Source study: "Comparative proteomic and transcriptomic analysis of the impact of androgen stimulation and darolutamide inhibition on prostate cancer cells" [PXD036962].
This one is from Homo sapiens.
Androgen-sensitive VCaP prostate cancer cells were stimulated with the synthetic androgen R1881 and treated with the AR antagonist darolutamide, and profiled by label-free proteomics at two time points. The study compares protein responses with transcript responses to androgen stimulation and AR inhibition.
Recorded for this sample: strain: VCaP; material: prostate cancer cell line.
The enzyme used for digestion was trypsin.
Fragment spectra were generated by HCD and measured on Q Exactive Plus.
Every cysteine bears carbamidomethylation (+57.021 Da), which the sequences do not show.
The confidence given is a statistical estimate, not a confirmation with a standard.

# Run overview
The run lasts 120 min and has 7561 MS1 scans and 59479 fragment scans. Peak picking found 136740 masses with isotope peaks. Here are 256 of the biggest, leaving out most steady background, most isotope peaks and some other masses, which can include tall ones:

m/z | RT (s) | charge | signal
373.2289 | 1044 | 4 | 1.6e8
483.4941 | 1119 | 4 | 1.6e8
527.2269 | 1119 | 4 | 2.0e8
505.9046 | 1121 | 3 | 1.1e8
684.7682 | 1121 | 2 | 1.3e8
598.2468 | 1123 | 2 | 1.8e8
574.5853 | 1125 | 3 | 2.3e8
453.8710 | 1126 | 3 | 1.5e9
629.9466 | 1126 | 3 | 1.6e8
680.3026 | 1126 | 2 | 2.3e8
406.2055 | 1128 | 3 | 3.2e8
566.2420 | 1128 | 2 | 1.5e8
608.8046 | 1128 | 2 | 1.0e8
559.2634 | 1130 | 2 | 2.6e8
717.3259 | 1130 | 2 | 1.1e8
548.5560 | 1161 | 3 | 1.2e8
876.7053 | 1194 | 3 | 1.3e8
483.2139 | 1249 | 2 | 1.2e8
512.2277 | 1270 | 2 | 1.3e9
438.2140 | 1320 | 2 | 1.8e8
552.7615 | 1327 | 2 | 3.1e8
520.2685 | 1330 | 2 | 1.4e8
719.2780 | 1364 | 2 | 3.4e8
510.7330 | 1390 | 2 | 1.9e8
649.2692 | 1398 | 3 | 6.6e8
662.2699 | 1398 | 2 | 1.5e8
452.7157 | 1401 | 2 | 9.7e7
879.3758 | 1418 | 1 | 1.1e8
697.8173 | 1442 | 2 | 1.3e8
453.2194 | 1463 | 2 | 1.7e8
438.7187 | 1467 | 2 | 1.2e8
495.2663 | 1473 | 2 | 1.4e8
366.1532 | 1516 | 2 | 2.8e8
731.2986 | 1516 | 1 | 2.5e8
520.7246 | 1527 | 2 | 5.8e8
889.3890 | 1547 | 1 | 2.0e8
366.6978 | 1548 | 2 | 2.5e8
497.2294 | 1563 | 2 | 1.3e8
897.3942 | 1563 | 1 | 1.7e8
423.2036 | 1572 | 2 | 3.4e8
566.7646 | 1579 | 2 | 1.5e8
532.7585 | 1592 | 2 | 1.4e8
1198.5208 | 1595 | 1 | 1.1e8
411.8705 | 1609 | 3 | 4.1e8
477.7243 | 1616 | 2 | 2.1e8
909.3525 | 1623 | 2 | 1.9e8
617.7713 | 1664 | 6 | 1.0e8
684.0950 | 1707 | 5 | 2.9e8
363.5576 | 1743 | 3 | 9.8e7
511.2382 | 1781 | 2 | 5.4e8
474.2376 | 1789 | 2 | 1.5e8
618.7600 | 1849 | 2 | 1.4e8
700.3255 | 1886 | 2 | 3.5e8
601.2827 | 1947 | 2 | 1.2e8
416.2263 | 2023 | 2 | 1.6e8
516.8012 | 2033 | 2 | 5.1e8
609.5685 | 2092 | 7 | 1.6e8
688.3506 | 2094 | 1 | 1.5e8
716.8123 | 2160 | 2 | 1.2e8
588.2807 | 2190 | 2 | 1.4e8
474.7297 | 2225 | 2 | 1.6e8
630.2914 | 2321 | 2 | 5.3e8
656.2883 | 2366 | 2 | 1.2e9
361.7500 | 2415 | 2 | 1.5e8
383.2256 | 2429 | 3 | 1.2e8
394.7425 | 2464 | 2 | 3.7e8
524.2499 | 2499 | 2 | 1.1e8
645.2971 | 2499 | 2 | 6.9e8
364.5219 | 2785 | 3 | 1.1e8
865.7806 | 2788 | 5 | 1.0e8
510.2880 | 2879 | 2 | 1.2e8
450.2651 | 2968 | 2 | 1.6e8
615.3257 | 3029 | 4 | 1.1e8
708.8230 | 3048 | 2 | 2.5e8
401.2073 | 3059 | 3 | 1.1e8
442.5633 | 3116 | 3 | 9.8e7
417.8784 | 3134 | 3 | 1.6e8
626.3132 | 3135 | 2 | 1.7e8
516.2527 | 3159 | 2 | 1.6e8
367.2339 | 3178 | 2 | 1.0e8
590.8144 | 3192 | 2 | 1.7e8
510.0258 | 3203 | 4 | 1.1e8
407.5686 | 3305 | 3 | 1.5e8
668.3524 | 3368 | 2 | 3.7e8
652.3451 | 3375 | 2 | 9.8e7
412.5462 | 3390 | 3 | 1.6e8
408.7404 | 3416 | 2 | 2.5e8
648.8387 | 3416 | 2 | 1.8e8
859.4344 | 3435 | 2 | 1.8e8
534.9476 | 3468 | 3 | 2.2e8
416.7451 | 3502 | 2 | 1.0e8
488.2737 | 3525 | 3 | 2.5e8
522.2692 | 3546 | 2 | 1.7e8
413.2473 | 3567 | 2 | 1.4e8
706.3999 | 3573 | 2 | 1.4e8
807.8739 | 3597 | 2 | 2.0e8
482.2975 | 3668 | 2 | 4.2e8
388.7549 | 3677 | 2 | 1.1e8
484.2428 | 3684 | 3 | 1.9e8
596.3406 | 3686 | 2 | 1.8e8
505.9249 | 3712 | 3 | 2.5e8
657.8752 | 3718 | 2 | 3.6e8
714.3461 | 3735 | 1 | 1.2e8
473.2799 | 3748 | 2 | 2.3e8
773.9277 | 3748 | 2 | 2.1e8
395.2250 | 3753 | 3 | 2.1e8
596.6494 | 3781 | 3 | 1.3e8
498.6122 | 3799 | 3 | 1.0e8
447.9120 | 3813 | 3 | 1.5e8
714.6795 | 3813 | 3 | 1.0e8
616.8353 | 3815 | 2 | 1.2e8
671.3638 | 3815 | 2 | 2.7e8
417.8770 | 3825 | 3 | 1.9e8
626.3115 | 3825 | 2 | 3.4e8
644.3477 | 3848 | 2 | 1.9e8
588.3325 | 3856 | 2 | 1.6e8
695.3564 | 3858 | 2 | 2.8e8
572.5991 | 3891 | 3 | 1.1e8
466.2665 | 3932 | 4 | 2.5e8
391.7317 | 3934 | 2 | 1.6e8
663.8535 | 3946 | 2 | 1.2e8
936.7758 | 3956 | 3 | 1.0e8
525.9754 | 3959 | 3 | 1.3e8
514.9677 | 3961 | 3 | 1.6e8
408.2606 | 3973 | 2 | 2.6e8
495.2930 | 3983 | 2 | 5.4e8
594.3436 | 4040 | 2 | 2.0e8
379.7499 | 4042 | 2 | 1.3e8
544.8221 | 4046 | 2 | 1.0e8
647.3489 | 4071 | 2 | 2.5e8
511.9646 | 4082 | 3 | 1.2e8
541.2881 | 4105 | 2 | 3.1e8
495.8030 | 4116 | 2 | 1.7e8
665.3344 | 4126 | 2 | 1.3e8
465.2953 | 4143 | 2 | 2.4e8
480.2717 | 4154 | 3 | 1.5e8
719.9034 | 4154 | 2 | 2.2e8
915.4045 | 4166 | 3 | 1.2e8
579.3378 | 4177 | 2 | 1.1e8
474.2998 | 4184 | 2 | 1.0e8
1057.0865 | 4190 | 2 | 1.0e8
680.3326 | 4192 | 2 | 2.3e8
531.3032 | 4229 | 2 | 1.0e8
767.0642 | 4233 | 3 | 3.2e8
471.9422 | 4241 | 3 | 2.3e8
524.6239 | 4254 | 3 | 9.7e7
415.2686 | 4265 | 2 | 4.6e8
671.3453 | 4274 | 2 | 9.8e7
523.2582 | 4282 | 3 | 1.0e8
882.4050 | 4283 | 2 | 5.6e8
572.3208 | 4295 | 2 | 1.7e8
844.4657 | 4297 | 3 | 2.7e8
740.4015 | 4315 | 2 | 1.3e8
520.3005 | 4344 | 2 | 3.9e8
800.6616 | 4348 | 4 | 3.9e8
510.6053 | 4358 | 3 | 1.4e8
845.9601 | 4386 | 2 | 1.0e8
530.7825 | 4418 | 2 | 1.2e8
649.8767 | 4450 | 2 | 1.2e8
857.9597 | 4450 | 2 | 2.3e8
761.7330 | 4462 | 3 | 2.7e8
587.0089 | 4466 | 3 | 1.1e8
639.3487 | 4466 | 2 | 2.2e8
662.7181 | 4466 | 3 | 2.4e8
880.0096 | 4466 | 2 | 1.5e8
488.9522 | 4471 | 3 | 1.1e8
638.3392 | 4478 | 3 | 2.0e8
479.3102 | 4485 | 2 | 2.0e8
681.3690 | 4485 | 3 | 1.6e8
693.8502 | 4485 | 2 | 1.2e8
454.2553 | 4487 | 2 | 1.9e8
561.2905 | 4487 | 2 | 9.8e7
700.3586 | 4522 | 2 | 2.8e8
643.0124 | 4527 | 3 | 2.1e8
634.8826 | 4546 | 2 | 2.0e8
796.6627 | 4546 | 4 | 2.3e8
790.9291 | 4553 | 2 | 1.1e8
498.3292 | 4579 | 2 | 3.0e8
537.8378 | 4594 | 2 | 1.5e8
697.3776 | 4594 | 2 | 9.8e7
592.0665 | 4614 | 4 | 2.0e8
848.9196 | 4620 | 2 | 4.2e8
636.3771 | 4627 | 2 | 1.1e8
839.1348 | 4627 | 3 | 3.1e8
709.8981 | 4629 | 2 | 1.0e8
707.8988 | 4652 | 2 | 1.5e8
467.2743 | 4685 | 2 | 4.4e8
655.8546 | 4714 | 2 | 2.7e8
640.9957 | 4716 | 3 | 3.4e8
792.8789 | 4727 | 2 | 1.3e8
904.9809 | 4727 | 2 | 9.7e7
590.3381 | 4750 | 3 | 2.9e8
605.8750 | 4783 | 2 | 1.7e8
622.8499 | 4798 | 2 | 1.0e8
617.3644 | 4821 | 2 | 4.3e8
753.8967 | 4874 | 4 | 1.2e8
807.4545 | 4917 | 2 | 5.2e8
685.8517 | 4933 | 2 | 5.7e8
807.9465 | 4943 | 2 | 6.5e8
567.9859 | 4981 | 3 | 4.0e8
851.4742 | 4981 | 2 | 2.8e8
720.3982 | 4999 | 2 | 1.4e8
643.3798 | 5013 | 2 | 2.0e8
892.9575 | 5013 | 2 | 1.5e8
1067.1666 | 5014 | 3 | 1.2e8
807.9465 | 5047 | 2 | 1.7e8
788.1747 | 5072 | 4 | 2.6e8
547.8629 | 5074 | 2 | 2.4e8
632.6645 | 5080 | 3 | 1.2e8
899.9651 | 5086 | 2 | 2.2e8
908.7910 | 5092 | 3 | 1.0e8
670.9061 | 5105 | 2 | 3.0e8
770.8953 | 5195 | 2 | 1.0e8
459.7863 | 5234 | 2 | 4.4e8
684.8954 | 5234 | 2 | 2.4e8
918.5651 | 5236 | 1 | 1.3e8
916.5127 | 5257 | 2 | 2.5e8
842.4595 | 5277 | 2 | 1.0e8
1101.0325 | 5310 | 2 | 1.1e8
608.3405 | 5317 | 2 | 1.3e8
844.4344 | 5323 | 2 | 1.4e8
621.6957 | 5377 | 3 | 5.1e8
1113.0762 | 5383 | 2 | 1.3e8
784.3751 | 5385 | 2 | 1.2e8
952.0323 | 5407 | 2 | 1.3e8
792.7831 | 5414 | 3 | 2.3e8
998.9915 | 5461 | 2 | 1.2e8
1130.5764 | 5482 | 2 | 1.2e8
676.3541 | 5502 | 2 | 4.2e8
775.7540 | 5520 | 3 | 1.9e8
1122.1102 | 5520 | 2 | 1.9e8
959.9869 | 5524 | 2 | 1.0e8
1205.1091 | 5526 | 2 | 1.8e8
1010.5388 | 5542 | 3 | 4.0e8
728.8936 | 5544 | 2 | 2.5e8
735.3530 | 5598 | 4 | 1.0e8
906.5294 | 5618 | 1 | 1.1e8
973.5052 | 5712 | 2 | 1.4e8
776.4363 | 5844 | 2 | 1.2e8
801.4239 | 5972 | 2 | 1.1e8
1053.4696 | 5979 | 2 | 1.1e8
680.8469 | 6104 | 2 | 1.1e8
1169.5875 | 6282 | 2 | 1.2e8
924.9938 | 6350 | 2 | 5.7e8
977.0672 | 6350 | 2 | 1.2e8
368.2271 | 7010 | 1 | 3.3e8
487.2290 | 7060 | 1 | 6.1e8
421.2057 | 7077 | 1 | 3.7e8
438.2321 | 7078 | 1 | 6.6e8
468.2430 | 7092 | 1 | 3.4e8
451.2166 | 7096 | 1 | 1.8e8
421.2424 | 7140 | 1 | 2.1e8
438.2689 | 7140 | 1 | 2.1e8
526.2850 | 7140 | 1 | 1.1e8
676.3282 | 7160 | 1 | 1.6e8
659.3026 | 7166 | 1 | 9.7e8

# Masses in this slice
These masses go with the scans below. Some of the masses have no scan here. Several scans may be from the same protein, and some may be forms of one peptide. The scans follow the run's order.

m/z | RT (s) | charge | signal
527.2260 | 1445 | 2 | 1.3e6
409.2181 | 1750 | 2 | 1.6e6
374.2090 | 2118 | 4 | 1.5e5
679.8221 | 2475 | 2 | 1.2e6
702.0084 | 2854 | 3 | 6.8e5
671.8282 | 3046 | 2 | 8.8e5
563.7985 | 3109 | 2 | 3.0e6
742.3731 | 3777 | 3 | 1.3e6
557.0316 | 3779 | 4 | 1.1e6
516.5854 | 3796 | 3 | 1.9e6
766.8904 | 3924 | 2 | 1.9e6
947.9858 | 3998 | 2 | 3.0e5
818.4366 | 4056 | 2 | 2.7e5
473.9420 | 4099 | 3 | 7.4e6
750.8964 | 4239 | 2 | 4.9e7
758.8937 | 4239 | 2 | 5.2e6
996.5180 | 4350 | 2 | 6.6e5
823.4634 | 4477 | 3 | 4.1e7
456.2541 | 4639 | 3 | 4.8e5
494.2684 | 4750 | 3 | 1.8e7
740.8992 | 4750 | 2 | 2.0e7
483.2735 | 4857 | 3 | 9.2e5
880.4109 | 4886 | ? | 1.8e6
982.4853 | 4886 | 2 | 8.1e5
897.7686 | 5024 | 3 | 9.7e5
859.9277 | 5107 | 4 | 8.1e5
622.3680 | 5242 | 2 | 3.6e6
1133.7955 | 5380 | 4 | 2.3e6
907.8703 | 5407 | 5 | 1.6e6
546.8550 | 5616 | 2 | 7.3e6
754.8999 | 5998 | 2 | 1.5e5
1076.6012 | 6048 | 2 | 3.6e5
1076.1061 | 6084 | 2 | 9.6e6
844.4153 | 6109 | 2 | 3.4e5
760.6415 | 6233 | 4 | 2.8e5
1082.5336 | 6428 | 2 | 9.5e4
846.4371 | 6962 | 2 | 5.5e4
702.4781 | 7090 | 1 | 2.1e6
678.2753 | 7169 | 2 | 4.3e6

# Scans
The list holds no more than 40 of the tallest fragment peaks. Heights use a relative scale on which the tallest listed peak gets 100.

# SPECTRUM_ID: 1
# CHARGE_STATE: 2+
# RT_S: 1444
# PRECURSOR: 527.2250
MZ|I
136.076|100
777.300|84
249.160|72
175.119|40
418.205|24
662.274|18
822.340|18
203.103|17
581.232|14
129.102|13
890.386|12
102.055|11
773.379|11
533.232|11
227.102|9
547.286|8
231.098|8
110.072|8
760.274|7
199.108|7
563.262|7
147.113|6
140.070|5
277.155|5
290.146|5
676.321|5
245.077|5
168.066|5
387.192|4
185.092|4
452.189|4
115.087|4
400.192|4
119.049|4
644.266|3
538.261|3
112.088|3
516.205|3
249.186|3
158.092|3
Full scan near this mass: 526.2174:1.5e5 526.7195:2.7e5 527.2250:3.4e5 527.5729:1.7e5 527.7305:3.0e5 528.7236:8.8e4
Possible sequences:
1. YIDEN[+0.9840]QDR [confident]
Matched peaks:
136.076  imm Y
777.300  y6
249.160  a2
175.119  y1
418.205  y3
662.274  y5
890.386  y7
102.055  imm E
533.232  y4
760.274  y6-NH3
277.155  b2
290.146  y2
245.077  int. DE
400.192  y3-H2O
644.266  y5-H2O
112.088  imm R-NH3
516.205  y4-NH3
158.092  y1-NH3

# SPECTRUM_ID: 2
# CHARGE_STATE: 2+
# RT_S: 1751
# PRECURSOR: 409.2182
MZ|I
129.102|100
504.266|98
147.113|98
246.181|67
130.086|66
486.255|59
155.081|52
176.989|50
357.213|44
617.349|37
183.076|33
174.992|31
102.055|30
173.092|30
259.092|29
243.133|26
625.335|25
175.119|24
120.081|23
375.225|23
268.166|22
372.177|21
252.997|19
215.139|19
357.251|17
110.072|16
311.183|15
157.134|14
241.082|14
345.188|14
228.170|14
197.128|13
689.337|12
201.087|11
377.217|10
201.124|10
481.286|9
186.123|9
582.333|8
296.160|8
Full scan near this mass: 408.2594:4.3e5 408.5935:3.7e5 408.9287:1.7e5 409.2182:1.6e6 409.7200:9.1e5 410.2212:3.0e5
Possible sequences:
1. EAIEEVK [confident]
Matched peaks:
129.102  y1-H2O
504.266  y4
147.113  y1
246.181  y2
130.086  y1-NH3
486.255  y4-H2O
357.213  y3-H2O
617.349  y5
183.076  b2-H2O
102.055  a1
173.092  a2
259.092  int. EE
243.133  int. IE
375.225  y3
372.177  int. IEE
215.139  int. IE-CO
241.082  int. EE-H2O
228.170  y2-H2O
201.087  b2
296.160  b3-H2O

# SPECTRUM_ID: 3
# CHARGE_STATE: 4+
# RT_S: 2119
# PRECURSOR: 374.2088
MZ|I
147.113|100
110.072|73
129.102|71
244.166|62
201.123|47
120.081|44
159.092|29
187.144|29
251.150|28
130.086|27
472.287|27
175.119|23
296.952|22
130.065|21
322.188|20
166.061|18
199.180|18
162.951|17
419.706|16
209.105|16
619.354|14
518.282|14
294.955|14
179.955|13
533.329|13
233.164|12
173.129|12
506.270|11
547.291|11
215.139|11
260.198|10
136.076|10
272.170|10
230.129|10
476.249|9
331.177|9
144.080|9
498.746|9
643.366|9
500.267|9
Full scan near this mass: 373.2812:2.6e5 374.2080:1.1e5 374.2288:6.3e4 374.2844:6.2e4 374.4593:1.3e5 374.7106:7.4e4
Possible sequences:
1. IHAIHAHNGWIPK [confident]
Matched peaks:
147.113  y1
110.072  imm H
129.102  y1-H2O
244.166  y2
159.092  imm W
251.150  b2
130.086  y1-NH3
322.188  b3
272.170  y4++
476.249  b9++
643.366  b6

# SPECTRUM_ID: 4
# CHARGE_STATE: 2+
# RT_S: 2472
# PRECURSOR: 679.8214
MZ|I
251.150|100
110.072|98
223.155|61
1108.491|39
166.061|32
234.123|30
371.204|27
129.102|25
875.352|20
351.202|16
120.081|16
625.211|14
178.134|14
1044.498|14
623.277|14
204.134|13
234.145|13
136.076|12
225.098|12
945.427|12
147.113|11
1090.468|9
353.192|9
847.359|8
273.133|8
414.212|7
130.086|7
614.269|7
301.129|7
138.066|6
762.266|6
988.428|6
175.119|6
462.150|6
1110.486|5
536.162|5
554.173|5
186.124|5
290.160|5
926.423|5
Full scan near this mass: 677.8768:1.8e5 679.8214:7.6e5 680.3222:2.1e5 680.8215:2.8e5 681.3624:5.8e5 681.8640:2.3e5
Possible sequences:
1. HLTSM[+15.9949]ATSYFGK [probable]
Matched peaks:
251.150  b2
110.072  imm H
223.155  a2
1108.491  y10
129.102  y1-H2O
351.202  y3
120.081  imm F
1044.498  y10-CH4SO
204.134  y2
136.076  imm Y
147.113  y1
130.086  y1-NH3
186.124  y2-H2O

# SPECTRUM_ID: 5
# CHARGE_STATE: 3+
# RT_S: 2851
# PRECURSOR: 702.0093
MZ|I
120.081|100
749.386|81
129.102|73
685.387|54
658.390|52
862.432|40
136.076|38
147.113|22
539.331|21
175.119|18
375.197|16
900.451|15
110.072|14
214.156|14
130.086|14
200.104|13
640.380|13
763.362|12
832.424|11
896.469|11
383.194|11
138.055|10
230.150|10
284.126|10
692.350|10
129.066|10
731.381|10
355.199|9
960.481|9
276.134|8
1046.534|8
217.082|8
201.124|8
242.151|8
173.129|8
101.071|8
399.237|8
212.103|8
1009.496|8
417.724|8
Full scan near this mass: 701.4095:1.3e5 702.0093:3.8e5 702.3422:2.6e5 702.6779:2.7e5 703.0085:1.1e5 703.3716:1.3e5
Possible sequences:
1. YSTKPDAVFAGAM[+15.9949]PTM[+15.9949]ASVK [probable]
Matched peaks:
120.081  imm F
749.386  y7
129.102  y1-H2O
685.387  y7-CH4SO
862.432  b8
136.076  imm Y
147.113  y1
375.197  y7++
130.086  y1-NH3
200.104  int. AGA
763.362  b7
832.424  y8-CH4SO
383.194  int. PDAV
230.150  int. TK
284.126  int. PDA
129.066  int. AG
731.381  y7-H2O
960.481  y10-CH4SO
276.134  int. FAG
101.071  int. AG-CO
1009.496  b9

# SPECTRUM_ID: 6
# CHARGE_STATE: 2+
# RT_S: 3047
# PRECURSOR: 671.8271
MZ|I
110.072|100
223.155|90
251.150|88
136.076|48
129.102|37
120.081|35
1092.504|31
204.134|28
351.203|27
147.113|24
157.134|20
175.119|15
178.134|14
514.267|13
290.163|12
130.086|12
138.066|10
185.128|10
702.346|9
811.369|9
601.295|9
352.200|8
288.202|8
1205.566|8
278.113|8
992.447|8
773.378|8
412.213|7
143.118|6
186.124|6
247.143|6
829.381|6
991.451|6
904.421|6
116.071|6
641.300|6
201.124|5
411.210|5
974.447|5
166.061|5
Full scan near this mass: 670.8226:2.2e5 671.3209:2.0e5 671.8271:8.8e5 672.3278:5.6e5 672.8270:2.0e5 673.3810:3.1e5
Compared with scan 4, this peptide measures about 15.99 Da lighter. Recurring here: that scan's b2, y1, y2 and y3. Moved by the same mass: scan 4's y10 to 1092.504.
Possible sequences:
1. HLTSMATSYFGK [confident]
Matched peaks:
110.072  imm H
223.155  a2
251.150  b2
136.076  imm Y
129.102  y1-H2O
120.081  imm F
1092.504  y10
204.134  y2
351.203  y3
147.113  y1
514.267  y4
130.086  y1-NH3
702.346  y6
811.369  b8-H2O
601.295  y5
352.200  b3
1205.566  y11
992.447  b9
773.378  y7
186.124  y2-H2O
829.381  b8
991.451  y9
904.421  y8
641.300  b6
974.447  b9-H2O

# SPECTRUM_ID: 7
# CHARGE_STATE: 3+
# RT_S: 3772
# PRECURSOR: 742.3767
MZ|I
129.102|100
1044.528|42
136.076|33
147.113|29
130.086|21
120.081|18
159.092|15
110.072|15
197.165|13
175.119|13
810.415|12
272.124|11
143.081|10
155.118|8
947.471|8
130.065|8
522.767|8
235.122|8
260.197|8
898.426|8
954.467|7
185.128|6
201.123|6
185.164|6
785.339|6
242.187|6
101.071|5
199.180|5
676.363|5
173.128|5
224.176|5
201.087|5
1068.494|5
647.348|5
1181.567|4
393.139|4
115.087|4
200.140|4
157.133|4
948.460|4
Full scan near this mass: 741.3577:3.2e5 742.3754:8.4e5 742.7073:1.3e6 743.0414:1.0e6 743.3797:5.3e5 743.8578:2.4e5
Possible sequences:
1. KIAAEYYDNLPHYNSWIK [probable]
Matched peaks:
129.102  y1-H2O
1044.528  y8
136.076  imm Y
147.113  y1
130.086  y1-NH3
159.092  imm W
110.072  imm H
810.415  y6
272.124  int. AAE
143.081  int. AA
947.471  y7
522.767  y8++
260.197  y2
954.467  b8
185.128  int. IA
785.339  int. PHYNSW
242.187  b2
676.363  b6
224.176  b2-H2O
201.087  int. AE
1068.494  b9
647.348  y5
1181.567  b10
393.139  int. YDN
115.087  int. AA-CO
157.133  int. IA-CO

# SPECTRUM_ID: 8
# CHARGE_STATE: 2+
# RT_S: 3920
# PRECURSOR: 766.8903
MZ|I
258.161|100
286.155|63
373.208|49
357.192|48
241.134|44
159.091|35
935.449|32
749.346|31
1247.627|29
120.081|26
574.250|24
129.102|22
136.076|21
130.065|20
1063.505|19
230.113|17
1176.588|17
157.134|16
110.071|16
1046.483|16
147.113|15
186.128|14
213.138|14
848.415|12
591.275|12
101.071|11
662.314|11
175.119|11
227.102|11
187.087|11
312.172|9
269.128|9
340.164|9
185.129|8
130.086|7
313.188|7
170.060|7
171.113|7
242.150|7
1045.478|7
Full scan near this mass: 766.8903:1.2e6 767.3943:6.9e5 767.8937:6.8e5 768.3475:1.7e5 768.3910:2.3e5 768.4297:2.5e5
Possible sequences:
1. WVAIQSVSAW[+31.9898]PEK [probable]
Matched peaks:
258.161  a2
286.155  b2
373.208  y3
357.192  b3
159.091  imm W
935.449  y8
749.346  y6
1247.627  y11
574.250  y4-NH3
129.102  y1-H2O
1063.505  y9
1176.588  y10
157.134  int. AI-CO
1046.483  y9-NH3
147.113  y1
848.415  y7
591.275  y4
101.071  imm Q
662.314  y5
227.102  int. PE
185.129  int. AI
130.086  y1-NH3
313.188  int. AIQ
171.113  int. VA
242.150  int. IQ

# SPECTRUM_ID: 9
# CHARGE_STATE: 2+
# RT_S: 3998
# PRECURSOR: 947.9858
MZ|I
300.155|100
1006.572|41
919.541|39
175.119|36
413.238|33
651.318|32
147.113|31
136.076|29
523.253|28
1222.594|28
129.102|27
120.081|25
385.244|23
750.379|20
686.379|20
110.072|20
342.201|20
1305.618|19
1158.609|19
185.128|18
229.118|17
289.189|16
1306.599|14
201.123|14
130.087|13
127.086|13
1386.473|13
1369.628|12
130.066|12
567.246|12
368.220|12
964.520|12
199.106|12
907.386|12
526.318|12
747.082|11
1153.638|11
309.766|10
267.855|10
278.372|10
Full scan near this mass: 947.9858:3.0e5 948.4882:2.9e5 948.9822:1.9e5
Possible sequences:
1. ALDLLM[+15.9949]GSNTIVQSM[+15.9949]AAK [confident]
Matched peaks:
300.155  b3
413.238  b4
651.318  y6
147.113  y1
523.253  y5
1222.594  y12
129.102  y1-H2O
385.244  a4
750.379  y7
686.379  y7-CH4SO
342.201  int. LDL
1158.609  y12-CH4SO
185.128  b2
229.118  int. LD
289.189  y3
201.123  y2-NH3
130.087  y1-NH3
1369.628  y13
964.520  y9
526.318  b5

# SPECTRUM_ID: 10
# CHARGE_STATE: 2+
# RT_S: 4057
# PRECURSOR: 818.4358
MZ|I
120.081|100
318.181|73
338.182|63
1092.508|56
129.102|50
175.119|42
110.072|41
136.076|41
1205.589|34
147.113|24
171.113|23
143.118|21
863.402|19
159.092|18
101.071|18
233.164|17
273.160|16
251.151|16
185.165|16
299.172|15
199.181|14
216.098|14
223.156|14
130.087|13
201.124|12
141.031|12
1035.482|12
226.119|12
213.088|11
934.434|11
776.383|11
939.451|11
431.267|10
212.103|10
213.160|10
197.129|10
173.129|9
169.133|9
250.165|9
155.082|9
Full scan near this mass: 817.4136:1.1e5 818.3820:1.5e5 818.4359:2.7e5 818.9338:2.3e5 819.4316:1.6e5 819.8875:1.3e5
Possible sequences:
1. GLFILGTASHSVDYR [probable]
Matched peaks:
120.081  imm F
318.181  b3
338.182  y2
1092.508  y10
175.119  y1
110.072  imm H
136.076  imm Y
1205.589  y11
171.113  b2
143.118  a2
863.402  y7
1035.482  y9
934.434  y8
431.267  b4

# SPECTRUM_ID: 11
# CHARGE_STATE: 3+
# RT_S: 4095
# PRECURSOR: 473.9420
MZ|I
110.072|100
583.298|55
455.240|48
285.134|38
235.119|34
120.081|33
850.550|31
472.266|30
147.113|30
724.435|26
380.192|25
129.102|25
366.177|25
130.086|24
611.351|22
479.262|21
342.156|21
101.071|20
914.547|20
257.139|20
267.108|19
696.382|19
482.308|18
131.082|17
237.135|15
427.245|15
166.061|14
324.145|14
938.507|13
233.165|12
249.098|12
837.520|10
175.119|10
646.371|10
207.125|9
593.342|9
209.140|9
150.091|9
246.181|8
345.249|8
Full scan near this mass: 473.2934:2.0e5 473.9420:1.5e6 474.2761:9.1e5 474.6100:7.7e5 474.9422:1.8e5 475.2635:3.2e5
Possible sequences:
1. HFGLQILEHVVK [confident]
Matched peaks:
110.072  imm H
583.298  b5
455.240  b4
285.134  b2
120.081  imm F
147.113  y1
724.435  y6
380.192  int. LEH
129.102  y1-H2O
366.177  int. EHV
130.086  y1-NH3
611.351  y5
479.262  int. LEHV
342.156  b3
101.071  imm Q
257.139  a2
267.108  int. EH
696.382  b6
482.308  y4
237.135  int. HV
427.245  a4
324.145  b3-H2O
938.507  b8
249.098  int. EH-H2O
837.520  y7
593.342  y5-H2O
209.140  int. HV-CO
246.181  y2
345.249  y3

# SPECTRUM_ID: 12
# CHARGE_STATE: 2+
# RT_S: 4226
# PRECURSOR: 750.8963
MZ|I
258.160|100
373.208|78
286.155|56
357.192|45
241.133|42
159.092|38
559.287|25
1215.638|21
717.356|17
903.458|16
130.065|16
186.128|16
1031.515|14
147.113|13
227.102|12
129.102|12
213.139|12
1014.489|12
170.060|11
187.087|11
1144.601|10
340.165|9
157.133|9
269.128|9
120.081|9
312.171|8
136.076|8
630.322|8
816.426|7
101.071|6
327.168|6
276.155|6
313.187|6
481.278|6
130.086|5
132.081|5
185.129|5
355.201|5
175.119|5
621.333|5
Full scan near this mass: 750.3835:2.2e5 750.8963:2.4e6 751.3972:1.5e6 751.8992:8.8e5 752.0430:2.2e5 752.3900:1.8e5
Compared with scan 8, the neutral mass is about 31.99 Da lighter. Shared peaks include that scan's b2, b3, y1 and y3. Moved by the same mass: scan 8's y4 to 559.287, y5 to 630.322, y6 to 717.356, y7 to 816.426, y8 to 903.458.
Possible sequences:
1. WVAIQSVSAWPEK [confident]
Matched peaks:
258.160  a2
373.208  y3
286.155  b2
357.192  b3
159.092  imm W
559.287  y4
1215.638  y11
717.356  y6
903.458  y8
1031.515  y9
147.113  y1
227.102  int. PE
129.102  y1-H2O
1014.489  y9-NH3
1144.601  y10
157.133  int. AI-CO
630.322  y5
816.426  y7
101.071  imm Q
276.155  y2
313.187  int. AIQ
130.086  y1-NH3
185.129  int. AI
355.201  y3-H2O

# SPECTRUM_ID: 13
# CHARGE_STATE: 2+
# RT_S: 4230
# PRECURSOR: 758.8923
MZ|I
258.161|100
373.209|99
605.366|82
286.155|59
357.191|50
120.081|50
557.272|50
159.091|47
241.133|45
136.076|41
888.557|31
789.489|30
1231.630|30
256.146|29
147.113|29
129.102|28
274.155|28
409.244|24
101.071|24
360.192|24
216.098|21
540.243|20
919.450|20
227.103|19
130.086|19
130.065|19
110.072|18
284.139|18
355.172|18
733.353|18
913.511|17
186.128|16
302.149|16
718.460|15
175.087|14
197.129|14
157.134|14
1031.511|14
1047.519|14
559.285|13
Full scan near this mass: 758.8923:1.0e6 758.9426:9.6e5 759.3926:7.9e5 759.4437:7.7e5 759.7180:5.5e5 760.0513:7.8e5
Possible sequences:
1. WVAIQSVSAW[+15.9949]PEK [unlikely]
Matched peaks:
258.161  a2
373.209  y3
286.155  b2
357.191  b3
557.272  y4-H2O
159.091  imm W
1231.630  y11
147.113  y1
129.102  y1-H2O
101.071  imm Q
216.098  int. QS
919.450  y8
227.103  int. PE
130.086  y1-NH3
733.353  y6
1047.519  y9

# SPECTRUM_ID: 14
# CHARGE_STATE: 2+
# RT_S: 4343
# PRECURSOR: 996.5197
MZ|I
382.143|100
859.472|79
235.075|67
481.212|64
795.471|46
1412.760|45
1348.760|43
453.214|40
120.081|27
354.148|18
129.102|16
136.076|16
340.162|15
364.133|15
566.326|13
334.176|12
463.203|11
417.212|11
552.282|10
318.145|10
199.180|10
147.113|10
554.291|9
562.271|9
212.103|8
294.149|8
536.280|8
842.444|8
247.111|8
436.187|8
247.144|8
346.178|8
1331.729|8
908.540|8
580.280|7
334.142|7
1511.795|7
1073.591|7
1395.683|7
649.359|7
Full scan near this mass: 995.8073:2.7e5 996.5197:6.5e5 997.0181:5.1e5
Possible sequences:
1. M[+15.9949]SFVVPNQTLPQLNIM[+15.9949]K [confident]
Matched peaks:
382.143  b3
859.472  y7
235.075  b2
481.212  b4
795.471  y7-CH4SO
1412.760  y12
1348.760  y12-CH4SO
453.214  a4
120.081  imm F
354.148  a3
129.102  y1-H2O
340.162  int. PNQ
364.133  b3-H2O
566.326  int. PQLNI
334.176  int. SFV
463.203  b4-H2O
417.212  b4-CH4SO
552.282  a5
318.145  b3-CH4SO
147.113  y1
554.291  int. PNQTL
562.271  b5-H2O
212.103  int. PN
294.149  y2
842.444  y7-NH3
247.144  int. FV
580.280  b5
1073.591  y9
649.359  y11-H2O++

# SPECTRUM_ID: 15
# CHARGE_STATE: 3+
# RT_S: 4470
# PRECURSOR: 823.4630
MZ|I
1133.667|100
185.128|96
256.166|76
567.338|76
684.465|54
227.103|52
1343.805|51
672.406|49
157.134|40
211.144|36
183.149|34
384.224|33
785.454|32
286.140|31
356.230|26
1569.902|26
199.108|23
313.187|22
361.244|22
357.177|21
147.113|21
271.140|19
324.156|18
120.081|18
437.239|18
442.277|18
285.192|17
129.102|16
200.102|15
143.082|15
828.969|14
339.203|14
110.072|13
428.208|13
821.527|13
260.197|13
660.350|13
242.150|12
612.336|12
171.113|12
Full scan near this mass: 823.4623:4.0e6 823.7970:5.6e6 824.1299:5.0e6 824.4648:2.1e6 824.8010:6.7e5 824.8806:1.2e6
Possible sequences:
1. IAAAGLDVTSPEPLPTNHPLLTLK [confident]
Matched peaks:
1133.667  y10
185.128  b2
256.166  b3
567.338  y10++
684.465  y6
227.103  int. PE
1343.805  y12
672.406  y12++
157.134  a2
211.144  int. PL
183.149  int. PL-CO
384.224  b5
785.454  y14++
286.140  int. GLD
356.230  a5
1569.902  y14
199.108  int. PT
313.187  int. AAGL
361.244  y3
357.177  int. AGLD
147.113  y1
271.140  int. AAAG
324.156  int. PEP
437.239  int. PEPL
129.102  y1-H2O
200.102  int. AAG
143.082  int. AA
828.969  y15++
110.072  imm H
821.527  y7
260.197  y2
660.350  int. PLPTNH
242.150  int. AGL
612.336  b7
171.113  int. GL

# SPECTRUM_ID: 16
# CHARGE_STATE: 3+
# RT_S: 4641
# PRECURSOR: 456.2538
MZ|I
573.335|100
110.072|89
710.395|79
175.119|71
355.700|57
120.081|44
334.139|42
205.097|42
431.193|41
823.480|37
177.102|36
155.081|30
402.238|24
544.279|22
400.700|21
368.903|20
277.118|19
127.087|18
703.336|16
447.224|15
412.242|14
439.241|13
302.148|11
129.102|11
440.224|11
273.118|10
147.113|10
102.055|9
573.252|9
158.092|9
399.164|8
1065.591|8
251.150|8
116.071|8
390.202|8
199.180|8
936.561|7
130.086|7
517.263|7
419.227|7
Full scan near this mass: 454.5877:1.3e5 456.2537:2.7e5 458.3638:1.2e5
Possible sequences:
1. PGFEIIHGLLDR [confident]
Matched peaks:
573.335  y5
110.072  imm H
710.395  y6
175.119  y1
355.700  y6++
120.081  imm F
334.139  int. GFE
205.097  int. GF
431.193  b4
823.480  y7
177.102  int. GF-CO
155.081  b2
544.279  b5
277.118  int. FE
127.087  a2
447.224  int. GFEI
412.242  y7++
302.148  b3
273.118  y2-NH3
102.055  imm E
158.092  y1-NH3
251.150  int. IH
390.202  int. FEI
936.561  y8

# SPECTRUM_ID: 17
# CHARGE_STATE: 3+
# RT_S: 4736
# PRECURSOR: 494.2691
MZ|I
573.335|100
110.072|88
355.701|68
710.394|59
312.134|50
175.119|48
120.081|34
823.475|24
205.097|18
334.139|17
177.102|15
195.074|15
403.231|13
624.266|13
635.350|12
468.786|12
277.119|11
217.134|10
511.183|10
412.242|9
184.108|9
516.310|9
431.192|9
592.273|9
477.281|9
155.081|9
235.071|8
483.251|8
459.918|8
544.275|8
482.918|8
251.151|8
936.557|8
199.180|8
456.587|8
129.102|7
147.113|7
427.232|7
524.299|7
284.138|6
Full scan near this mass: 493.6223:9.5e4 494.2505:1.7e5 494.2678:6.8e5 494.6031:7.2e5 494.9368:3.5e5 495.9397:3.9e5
Against scan 16, this peptide measures about 114.05 Da heavier. Shared peaks include that scan's y1, y5, y6, y6++, y7, y7++ and y8.
Possible sequences:
1. NPGFEIIHGLLDR [confident]
Matched peaks:
573.335  y5
110.072  imm H
355.701  y6++
710.394  y6
175.119  y1
120.081  imm F
823.475  y7
205.097  int. GF
334.139  int. GFE
177.102  int. GF-CO
195.074  b2-NH3
403.231  y3
635.350  y11++
468.786  y8++
277.119  int. FE
412.242  y7++
184.108  a2
516.310  y4
431.192  int. PGFE
155.081  int. PG
483.251  b9++
544.275  int. PGFEI
251.151  int. IH
936.557  y8
524.299  y9-H2O++

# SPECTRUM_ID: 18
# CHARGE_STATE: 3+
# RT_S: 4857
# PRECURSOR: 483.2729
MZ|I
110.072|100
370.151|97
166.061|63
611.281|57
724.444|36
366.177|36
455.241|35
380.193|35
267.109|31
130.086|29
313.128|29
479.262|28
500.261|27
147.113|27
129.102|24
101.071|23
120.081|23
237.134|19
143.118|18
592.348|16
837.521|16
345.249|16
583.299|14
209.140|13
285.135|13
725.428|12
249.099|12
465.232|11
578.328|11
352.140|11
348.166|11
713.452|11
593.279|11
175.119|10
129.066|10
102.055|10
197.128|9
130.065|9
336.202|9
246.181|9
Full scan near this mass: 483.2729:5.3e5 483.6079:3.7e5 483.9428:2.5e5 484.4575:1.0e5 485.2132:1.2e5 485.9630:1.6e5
Relative to scan 11, this peptide measures about 27.99 Da heavier. The peaks in common include scan 11's y1, y2, y3, y6 and y7. Moved by the same mass: scan 11's b2 to 313.128, b3 to 370.151.
Possible sequences:
1. [+27.9949]-HFGLQILEHVVK [probable]
Matched peaks:
110.072  imm H
370.151  b3
166.061  b1
724.444  y6
366.177  int. EHV
380.193  int. LEH
267.109  int. EH
130.086  y1-NH3
313.128  b2
479.262  int. LEHV
147.113  y1
129.102  y1-H2O
101.071  imm Q
120.081  imm F
237.134  int. HV
837.521  y7
345.249  y3
209.140  int. HV-CO
285.135  a2
249.099  int. EH-H2O
352.140  b3-H2O
348.166  int. EHV-H2O
593.279  b5-H2O
102.055  imm E
336.202  int. HVV
246.181  y2

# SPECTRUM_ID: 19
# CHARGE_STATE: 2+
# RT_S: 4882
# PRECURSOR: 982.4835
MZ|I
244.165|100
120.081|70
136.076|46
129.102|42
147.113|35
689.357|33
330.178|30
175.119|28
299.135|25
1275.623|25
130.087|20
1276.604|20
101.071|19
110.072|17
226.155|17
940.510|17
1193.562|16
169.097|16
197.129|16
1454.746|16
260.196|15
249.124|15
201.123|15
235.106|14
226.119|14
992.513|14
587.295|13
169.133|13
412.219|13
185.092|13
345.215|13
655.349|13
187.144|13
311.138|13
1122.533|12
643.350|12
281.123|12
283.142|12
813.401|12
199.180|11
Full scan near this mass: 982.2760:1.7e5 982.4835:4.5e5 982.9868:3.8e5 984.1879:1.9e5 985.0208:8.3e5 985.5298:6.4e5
Possible sequences:
1. FSLYFLAYEDKN[+0.9840]DIPK [likely]
Matched peaks:
244.165  y2
120.081  imm F
136.076  imm Y
129.102  y1-H2O
147.113  y1
330.178  b3-H2O
130.087  y1-NH3
226.155  y2-H2O
1193.562  y10
201.123  int. SL
235.106  b2
587.295  y5
311.138  int. YF
1122.533  y9
283.142  int. YF-CO
813.401  y7-NH3

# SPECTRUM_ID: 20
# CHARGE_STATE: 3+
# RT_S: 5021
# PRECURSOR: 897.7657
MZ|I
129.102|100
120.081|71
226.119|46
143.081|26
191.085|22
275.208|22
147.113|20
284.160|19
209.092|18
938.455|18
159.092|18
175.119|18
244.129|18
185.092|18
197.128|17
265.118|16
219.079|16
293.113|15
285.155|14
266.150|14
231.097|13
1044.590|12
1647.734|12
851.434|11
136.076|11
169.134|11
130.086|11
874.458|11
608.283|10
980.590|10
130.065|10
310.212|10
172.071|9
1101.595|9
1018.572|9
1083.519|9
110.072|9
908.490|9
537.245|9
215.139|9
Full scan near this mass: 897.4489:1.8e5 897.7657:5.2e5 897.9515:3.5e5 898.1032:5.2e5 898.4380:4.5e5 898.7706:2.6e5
Possible sequences:
1. DKPSVFSGLLGFEDNFSSM[+15.9949]NLDKK [probable]
Matched peaks:
129.102  y1-H2O
120.081  imm F
226.119  b2-H2O
275.208  y2
147.113  y1
284.160  int. PSV
938.455  y8
244.129  b2
266.150  int. PSV-H2O
1647.734  y14
851.434  y7
130.086  y1-NH3
874.458  y8-CH4SO
1101.595  b11

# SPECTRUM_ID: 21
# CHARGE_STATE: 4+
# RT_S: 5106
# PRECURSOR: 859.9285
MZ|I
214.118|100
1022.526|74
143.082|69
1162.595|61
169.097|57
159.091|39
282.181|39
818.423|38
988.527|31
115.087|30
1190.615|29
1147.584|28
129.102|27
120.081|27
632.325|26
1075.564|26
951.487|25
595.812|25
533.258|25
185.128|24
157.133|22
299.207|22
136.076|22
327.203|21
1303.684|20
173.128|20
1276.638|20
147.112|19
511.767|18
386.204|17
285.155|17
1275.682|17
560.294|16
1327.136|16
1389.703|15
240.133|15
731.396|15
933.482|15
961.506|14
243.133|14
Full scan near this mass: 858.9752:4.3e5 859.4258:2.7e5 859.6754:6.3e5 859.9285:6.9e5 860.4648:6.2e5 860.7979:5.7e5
Possible sequences:
1. AAALATVNAWAEQTGM[+15.9949]KEWLEGEDLSEELKK as its M+2 isotope [likely]
2. AAALATVNAWAEQTGMKEW[+15.9949]LEGEDLSEELKK as its M+2 isotope [unlikely]
3. AAALATVNAW[+15.9949]AEQTGMKEWLEGEDLSEELKK as its M+2 isotope [unlikely]
Matched peaks, taking the likeliest candidate:
214.118  b3
143.082  b2
159.091  imm W
115.087  a2
1147.584  y10
129.102  y1-H2O
299.207  a4
327.203  b4
1276.638  y11
147.112  y1
386.204  int. ATVN
285.155  int. VNA
1389.703  y12
961.506  y8

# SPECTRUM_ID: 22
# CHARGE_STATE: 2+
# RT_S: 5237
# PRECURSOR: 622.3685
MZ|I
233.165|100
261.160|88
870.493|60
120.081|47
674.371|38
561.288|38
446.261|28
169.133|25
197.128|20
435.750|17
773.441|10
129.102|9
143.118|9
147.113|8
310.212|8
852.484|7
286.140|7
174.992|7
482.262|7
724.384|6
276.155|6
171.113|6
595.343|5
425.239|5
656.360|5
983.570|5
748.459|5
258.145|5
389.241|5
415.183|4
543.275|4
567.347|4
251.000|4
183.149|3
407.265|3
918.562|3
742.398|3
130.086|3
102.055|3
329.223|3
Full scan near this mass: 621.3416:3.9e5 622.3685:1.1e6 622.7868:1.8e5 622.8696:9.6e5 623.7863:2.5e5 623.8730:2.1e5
Possible sequences:
1. FLIPVLN[+0.9840]GLEK [confident]
Matched peaks:
233.165  a2
261.160  b2
870.493  y8
120.081  imm F
674.371  y6
561.288  y5
446.261  y4
169.133  int. PV-CO
197.128  int. PV
435.750  y8++
773.441  y7
129.102  y1-H2O
143.118  int. GL-CO
147.113  y1
310.212  int. IPV
852.484  y8-H2O
286.140  int. LN[+0.9840]G
482.262  int. PVLN[+0.9840]G
276.155  y2
171.113  int. GL
595.343  int. PVLN[+0.9840]GL
425.239  int. PVLN[+0.9840]
656.360  y6-H2O
983.570  y9
258.145  y2-H2O
389.241  y3
415.183  int. N[+0.9840]GLE
543.275  y5-H2O
130.086  y1-NH3
102.055  imm E

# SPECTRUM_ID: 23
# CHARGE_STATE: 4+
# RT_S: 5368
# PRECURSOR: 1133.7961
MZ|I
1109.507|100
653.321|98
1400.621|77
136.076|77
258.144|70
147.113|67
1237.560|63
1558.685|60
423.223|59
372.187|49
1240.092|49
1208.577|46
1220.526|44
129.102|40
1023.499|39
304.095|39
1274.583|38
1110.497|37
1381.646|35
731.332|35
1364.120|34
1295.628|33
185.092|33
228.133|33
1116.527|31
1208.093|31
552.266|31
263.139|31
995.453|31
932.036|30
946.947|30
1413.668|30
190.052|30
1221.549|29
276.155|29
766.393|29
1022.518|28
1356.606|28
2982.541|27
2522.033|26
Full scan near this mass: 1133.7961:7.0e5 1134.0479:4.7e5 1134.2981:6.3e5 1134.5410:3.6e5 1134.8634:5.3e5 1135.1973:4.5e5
Possible sequences:
1. SGINPFDSQEAKPYKN[+0.9840]DPEILAMTNLVSAYQNNDITEFEK [likely]
2. SGINPFDSQ[+0.9840]EAKPYKNDPEILAMTNLVSAYQNNDITEFEK [unlikely]
Matched peaks, taking the likeliest candidate:
1109.507  y9
653.321  y5
1400.621  y11
136.076  imm Y
258.144  b3
147.113  y1
1237.560  y10
1558.685  y13
423.223  y3
372.187  b4
1208.577  b22++
1220.526  y10-NH3
129.102  y1-H2O
1274.583  b12
1381.646  b25++
731.332  b7
228.133  int. IN
1116.527  b20++
552.266  y4
995.453  y8
946.947  b17++
276.155  y2
766.393  y6

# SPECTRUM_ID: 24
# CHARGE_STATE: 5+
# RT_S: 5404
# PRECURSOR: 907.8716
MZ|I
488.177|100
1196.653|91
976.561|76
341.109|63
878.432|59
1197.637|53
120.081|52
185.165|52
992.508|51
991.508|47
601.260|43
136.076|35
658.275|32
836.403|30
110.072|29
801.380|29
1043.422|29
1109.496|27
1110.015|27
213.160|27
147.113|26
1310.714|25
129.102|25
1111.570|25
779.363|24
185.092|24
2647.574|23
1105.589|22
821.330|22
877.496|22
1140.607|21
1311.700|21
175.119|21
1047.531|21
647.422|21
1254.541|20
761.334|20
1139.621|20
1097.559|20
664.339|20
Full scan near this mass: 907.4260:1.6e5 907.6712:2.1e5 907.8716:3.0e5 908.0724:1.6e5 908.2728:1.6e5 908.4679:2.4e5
Possible sequences: no confident match

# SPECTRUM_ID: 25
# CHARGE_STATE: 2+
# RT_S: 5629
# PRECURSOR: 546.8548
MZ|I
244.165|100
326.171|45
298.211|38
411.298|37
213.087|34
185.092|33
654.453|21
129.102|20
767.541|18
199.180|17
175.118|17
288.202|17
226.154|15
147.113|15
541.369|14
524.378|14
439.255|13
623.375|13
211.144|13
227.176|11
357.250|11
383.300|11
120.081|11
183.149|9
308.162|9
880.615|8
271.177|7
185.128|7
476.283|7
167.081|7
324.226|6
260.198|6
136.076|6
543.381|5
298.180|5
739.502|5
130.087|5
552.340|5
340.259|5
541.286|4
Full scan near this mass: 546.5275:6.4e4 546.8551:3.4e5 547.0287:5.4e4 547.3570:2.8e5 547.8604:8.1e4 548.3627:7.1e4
Possible sequences:
1. DPLLLAIIPK [confident]
Matched peaks:
244.165  y2
326.171  b3
298.211  int. LLA
411.298  int. LLLA
213.087  b2
185.092  a2
654.453  y6
129.102  y1-H2O
767.541  y7
199.180  int. LL-CO
226.154  y2-H2O
147.113  y1
541.369  y5
439.255  b4
623.375  b6
211.144  int. PL
227.176  int. LL
357.250  y3
183.149  int. PL-CO
308.162  b3-H2O
880.615  y8
185.128  int. LA
324.226  int. PLL
298.180  a3
130.087  y1-NH3
552.340  b5
340.259  int. LLL

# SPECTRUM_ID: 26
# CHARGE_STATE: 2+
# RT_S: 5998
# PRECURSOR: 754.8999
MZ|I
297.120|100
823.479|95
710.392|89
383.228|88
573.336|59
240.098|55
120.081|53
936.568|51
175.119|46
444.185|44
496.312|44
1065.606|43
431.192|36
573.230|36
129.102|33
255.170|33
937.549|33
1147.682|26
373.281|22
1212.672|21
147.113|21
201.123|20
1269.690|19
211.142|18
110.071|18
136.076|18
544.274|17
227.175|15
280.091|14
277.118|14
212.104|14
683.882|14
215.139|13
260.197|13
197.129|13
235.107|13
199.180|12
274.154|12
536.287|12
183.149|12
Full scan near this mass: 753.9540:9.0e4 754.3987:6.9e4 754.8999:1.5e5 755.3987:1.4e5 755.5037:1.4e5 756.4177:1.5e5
Compared with scan 17, this peptide measures about 28.00 Da heavier. Shared peaks include scan 17's y1, y5, y6, y7 and y8.
Possible sequences:
1. [+27.9949]-NPGFEIIHGLLDR [probable]
Matched peaks:
297.120  b3
823.479  y7
710.392  y6
573.336  y5
240.098  b2
120.081  imm F
936.568  y8
175.119  y1
444.185  b4
1065.606  y9
431.192  int. PGFE
573.230  b5
1212.672  y10
1269.690  y11
110.071  imm H
544.274  int. PGFEI
227.175  int. II
280.091  b3-NH3
277.118  int. FE
212.104  a2
683.882  y12++
199.180  int. II-CO

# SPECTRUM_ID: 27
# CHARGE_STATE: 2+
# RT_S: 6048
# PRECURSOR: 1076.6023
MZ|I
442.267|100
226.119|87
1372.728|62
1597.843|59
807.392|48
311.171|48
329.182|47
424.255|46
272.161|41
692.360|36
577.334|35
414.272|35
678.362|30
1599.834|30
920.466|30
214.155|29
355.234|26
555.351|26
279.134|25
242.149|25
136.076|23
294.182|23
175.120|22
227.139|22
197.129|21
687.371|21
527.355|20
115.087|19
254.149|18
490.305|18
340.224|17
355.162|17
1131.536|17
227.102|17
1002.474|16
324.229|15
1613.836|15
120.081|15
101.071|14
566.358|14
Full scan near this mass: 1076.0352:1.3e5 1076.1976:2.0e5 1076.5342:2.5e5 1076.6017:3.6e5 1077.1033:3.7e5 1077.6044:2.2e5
Possible sequences:
1. SAILGLPQPLLELN[+0.9840]DSPVFK [probable]
Matched peaks:
442.267  b5
226.119  int. PQ
1372.728  y12
1597.843  y14
807.392  y7
424.255  b5-H2O
272.161  b3
692.360  y6
577.334  y5
414.272  a5
678.362  y12-NH3++
920.466  y8
355.234  int. AILG
555.351  b6
294.182  y2
197.129  int. PV
527.355  a6
254.149  b3-H2O
490.305  y4
324.229  int. PLL
120.081  imm F
101.071  imm Q
566.358  int. PLLEL

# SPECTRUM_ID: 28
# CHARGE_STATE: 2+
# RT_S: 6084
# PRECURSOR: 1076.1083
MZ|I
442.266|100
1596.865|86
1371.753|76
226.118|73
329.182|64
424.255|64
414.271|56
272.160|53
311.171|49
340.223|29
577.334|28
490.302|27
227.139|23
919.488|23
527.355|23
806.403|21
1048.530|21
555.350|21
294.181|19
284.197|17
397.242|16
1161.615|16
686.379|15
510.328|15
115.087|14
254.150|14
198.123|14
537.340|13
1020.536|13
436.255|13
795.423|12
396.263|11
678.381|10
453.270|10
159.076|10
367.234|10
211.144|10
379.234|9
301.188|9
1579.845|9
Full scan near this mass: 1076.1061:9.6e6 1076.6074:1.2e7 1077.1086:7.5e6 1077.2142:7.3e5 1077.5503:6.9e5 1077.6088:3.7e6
Against scan 27, this peptide measures about 0.99 Da lighter. Recurring here: that scan's b3, b5, b6, y2, y4 and y5. Moved by the same mass: that scan's y7 to 806.403, y8 to 919.488, y12 to 1371.753, y14 to 1596.865.
Possible sequences:
1. SAILGLPQPLLELNDSPVFK [confident]
Matched peaks:
442.266  b5
1596.865  y14
1371.753  y12
226.118  int. PQ
424.255  b5-H2O
414.271  a5
272.160  b3
577.334  y5
490.302  y4
919.488  y8
527.355  a6
806.403  y7
1048.530  y9
555.350  b6
294.181  y2
284.197  int. ILG
1161.615  y10
686.379  y12++
254.150  b3-H2O
198.123  int. PQ-CO
537.340  b6-H2O
436.255  int. LPQP
678.381  int. PQPLLE
453.270  int. PLLE
159.076  b2
367.234  b4-H2O
211.144  int. LP
1579.845  y14-NH3

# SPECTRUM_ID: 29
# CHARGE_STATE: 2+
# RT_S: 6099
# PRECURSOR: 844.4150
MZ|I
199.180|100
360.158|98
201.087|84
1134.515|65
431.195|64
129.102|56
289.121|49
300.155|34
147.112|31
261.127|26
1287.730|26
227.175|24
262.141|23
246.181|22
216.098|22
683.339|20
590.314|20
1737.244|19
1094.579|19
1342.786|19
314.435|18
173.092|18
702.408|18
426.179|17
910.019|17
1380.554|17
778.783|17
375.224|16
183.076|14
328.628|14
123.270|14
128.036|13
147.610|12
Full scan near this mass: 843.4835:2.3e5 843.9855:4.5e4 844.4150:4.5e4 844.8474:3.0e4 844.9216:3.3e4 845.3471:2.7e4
Possible sequences:
1. [+27.9949]-M[+15.9949]LAAYLYEVSQLKD [probable]
Matched peaks:
360.158  b3
431.195  b4
289.121  b2
261.127  a2
262.141  y2
590.314  y5
1094.579  y9
375.224  y3

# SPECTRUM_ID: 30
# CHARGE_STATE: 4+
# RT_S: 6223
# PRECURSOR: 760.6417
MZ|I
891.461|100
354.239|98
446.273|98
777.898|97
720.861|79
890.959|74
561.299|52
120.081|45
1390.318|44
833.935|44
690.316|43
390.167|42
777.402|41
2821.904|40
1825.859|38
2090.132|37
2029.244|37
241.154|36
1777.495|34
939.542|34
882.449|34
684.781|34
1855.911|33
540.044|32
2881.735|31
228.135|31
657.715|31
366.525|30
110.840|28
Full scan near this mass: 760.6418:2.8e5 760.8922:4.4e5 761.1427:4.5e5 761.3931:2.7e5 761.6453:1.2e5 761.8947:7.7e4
Possible sequences:
1. NSVM[+15.9949]ELIANGTLNILEEENHIKDALSR [probable]
Matched peaks:
891.461  y15++ isotope
446.273  y4
720.861  y12++
890.959  y15++
561.299  y5
833.935  y14++
690.316  b6
777.402  y13++
939.542  y8
882.449  y15-NH3++

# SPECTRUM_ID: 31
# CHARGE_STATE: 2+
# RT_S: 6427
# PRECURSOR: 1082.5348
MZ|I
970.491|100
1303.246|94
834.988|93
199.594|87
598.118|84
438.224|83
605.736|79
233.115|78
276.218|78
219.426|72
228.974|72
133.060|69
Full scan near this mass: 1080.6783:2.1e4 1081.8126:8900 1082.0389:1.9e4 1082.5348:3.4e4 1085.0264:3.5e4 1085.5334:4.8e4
Possible sequences: none found

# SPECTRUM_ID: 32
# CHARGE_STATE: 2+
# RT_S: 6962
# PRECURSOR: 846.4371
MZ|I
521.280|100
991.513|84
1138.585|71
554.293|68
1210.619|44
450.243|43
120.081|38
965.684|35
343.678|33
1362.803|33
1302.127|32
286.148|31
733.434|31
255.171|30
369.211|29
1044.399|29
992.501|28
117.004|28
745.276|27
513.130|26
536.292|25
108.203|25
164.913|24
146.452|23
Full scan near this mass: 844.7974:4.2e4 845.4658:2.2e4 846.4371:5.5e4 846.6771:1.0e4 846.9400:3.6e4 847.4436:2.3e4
Possible sequences:
1. [+27.9949]-LLNNAFEELVAFQR [probable]
Matched peaks:
521.280  y4
991.513  y8
1138.585  y9
554.293  b5
450.243  y3
120.081  imm F
286.148  y2-NH3
733.434  y6
255.171  b2
369.211  b3

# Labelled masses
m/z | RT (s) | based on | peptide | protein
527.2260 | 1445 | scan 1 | YIDEN[+0.9840]QDR | CNDP2
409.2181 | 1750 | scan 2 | EAIEEVK | GRHPR (or a close relative)
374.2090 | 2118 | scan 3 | IHAIHAHNGWIPK | ETNK1
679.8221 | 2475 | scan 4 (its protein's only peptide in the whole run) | HLTSM[+15.9949]ATSYFGK | TVP23B (or a close relative) (rests on one peptide)
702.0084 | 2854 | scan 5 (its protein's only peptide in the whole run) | YSTKPDAVFAGAM[+15.9949]PTM[+15.9949]ASVK | DPY19L1 (rests on one peptide)
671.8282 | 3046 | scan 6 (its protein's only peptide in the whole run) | HLTSMATSYFGK | TVP23B (or a close relative) (rests on one peptide)
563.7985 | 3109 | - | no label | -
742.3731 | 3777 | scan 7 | KIAAEYYDNLPHYNSWIK | DEGS1
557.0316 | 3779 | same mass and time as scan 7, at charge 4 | KIAAEYYDNLPHYNSWIK | DEGS1
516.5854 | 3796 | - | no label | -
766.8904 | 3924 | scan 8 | WVAIQSVSAW[+31.9898]PEK | CNDP2
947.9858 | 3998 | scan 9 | ALDLLM[+15.9949]GSNTIVQSM[+15.9949]AAK | GCAT
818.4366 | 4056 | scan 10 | GLFILGTASHSVDYR | FOXRED2
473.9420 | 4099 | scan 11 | HFGLQILEHVVK | XPO5
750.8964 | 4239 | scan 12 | WVAIQSVSAWPEK | CNDP2
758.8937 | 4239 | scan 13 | WVAIQSVSAW[+15.9949]PEK (only a guess) | CNDP2, if the peptide is right
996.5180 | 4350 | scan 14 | M[+15.9949]SFVVPNQTLPQLNIM[+15.9949]K | OCRL
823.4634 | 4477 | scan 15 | IAAAGLDVTSPEPLPTNHPLLTLK | GRHPR
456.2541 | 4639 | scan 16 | PGFEIIHGLLDR | FARSB
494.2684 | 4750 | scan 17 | NPGFEIIHGLLDR | FARSB
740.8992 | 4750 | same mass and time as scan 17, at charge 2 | NPGFEIIHGLLDR | FARSB
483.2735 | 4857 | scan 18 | [+27.9949]-HFGLQILEHVVK | XPO5
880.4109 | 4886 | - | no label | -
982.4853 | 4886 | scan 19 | FSLYFLAYEDKN[+0.9840]DIPK (uncertain) | GLO1, if the peptide is right
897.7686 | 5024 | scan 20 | DKPSVFSGLLGFEDNFSSM[+15.9949]NLDKK | OCRL
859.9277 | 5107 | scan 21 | AAALATVNAWAEQTGM[+15.9949]KEWLEGEDLSEELKK as its M+2 isotope (site uncertain) | CKAP5
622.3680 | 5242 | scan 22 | FLIPVLN[+0.9840]GLEK | SYMPK
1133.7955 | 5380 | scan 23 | SGINPFDSQEAKPYKN[+0.9840]DPEILAMTNLVSAYQNNDITEFEK (uncertain) | COPS2, if the peptide is right
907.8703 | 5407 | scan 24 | no label | -
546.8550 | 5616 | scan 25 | DPLLLAIIPK | XPO5
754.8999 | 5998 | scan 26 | [+27.9949]-NPGFEIIHGLLDR | FARSB
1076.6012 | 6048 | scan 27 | SAILGLPQPLLELN[+0.9840]DSPVFK | XPO5
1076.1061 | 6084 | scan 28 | SAILGLPQPLLELNDSPVFK | XPO5
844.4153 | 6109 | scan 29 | [+27.9949]-M[+15.9949]LAAYLYEVSQLKD | CNDP2
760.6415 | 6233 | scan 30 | NSVM[+15.9949]ELIANGTLNILEEENHIKDALSR | XPO5
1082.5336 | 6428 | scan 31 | no label | -
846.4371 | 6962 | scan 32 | [+27.9949]-LLNNAFEELVAFQR | MCM3
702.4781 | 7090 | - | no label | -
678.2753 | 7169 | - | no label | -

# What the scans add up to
- Scans 1, 8, 12 and 29: 3 peptides of Cytosolic non-specific dipeptidase (CNDP2, Q96KP4). These scans cover residues 10-17, 25-37 and 462-475 of its 475 residues. Scan 13 may belong here too.
- Scans 2 and 15: 2 peptides of Glyoxylate reductase/hydroxypyruvate reductase (GRHPR, Q9UBQ7). These scans cover residues 128-134 and 263-286 of its 328 residues. 1 of the peptides could also come from a close relative.
- Scans 11, 18, 25, 27, 28 and 30: 4 peptides of Exportin-5 (XPO5, Q9HAV4). These scans cover residues 65-76, 92-118, 387-396 and 811-830 of its 1204 residues.
- Scans 14 and 20: 2 peptides of Inositol polyphosphate 5-phosphatase OCRL (OCRL, Q01968). These scans cover residues 140-163 and 397-413 of its 901 residues.
- Scans 16, 17 and 26: 2 peptides of Phenylalanine--tRNA ligase beta subunit (FARSB, Q9NSD9). These scans cover residues 505-517 of its 589 residues.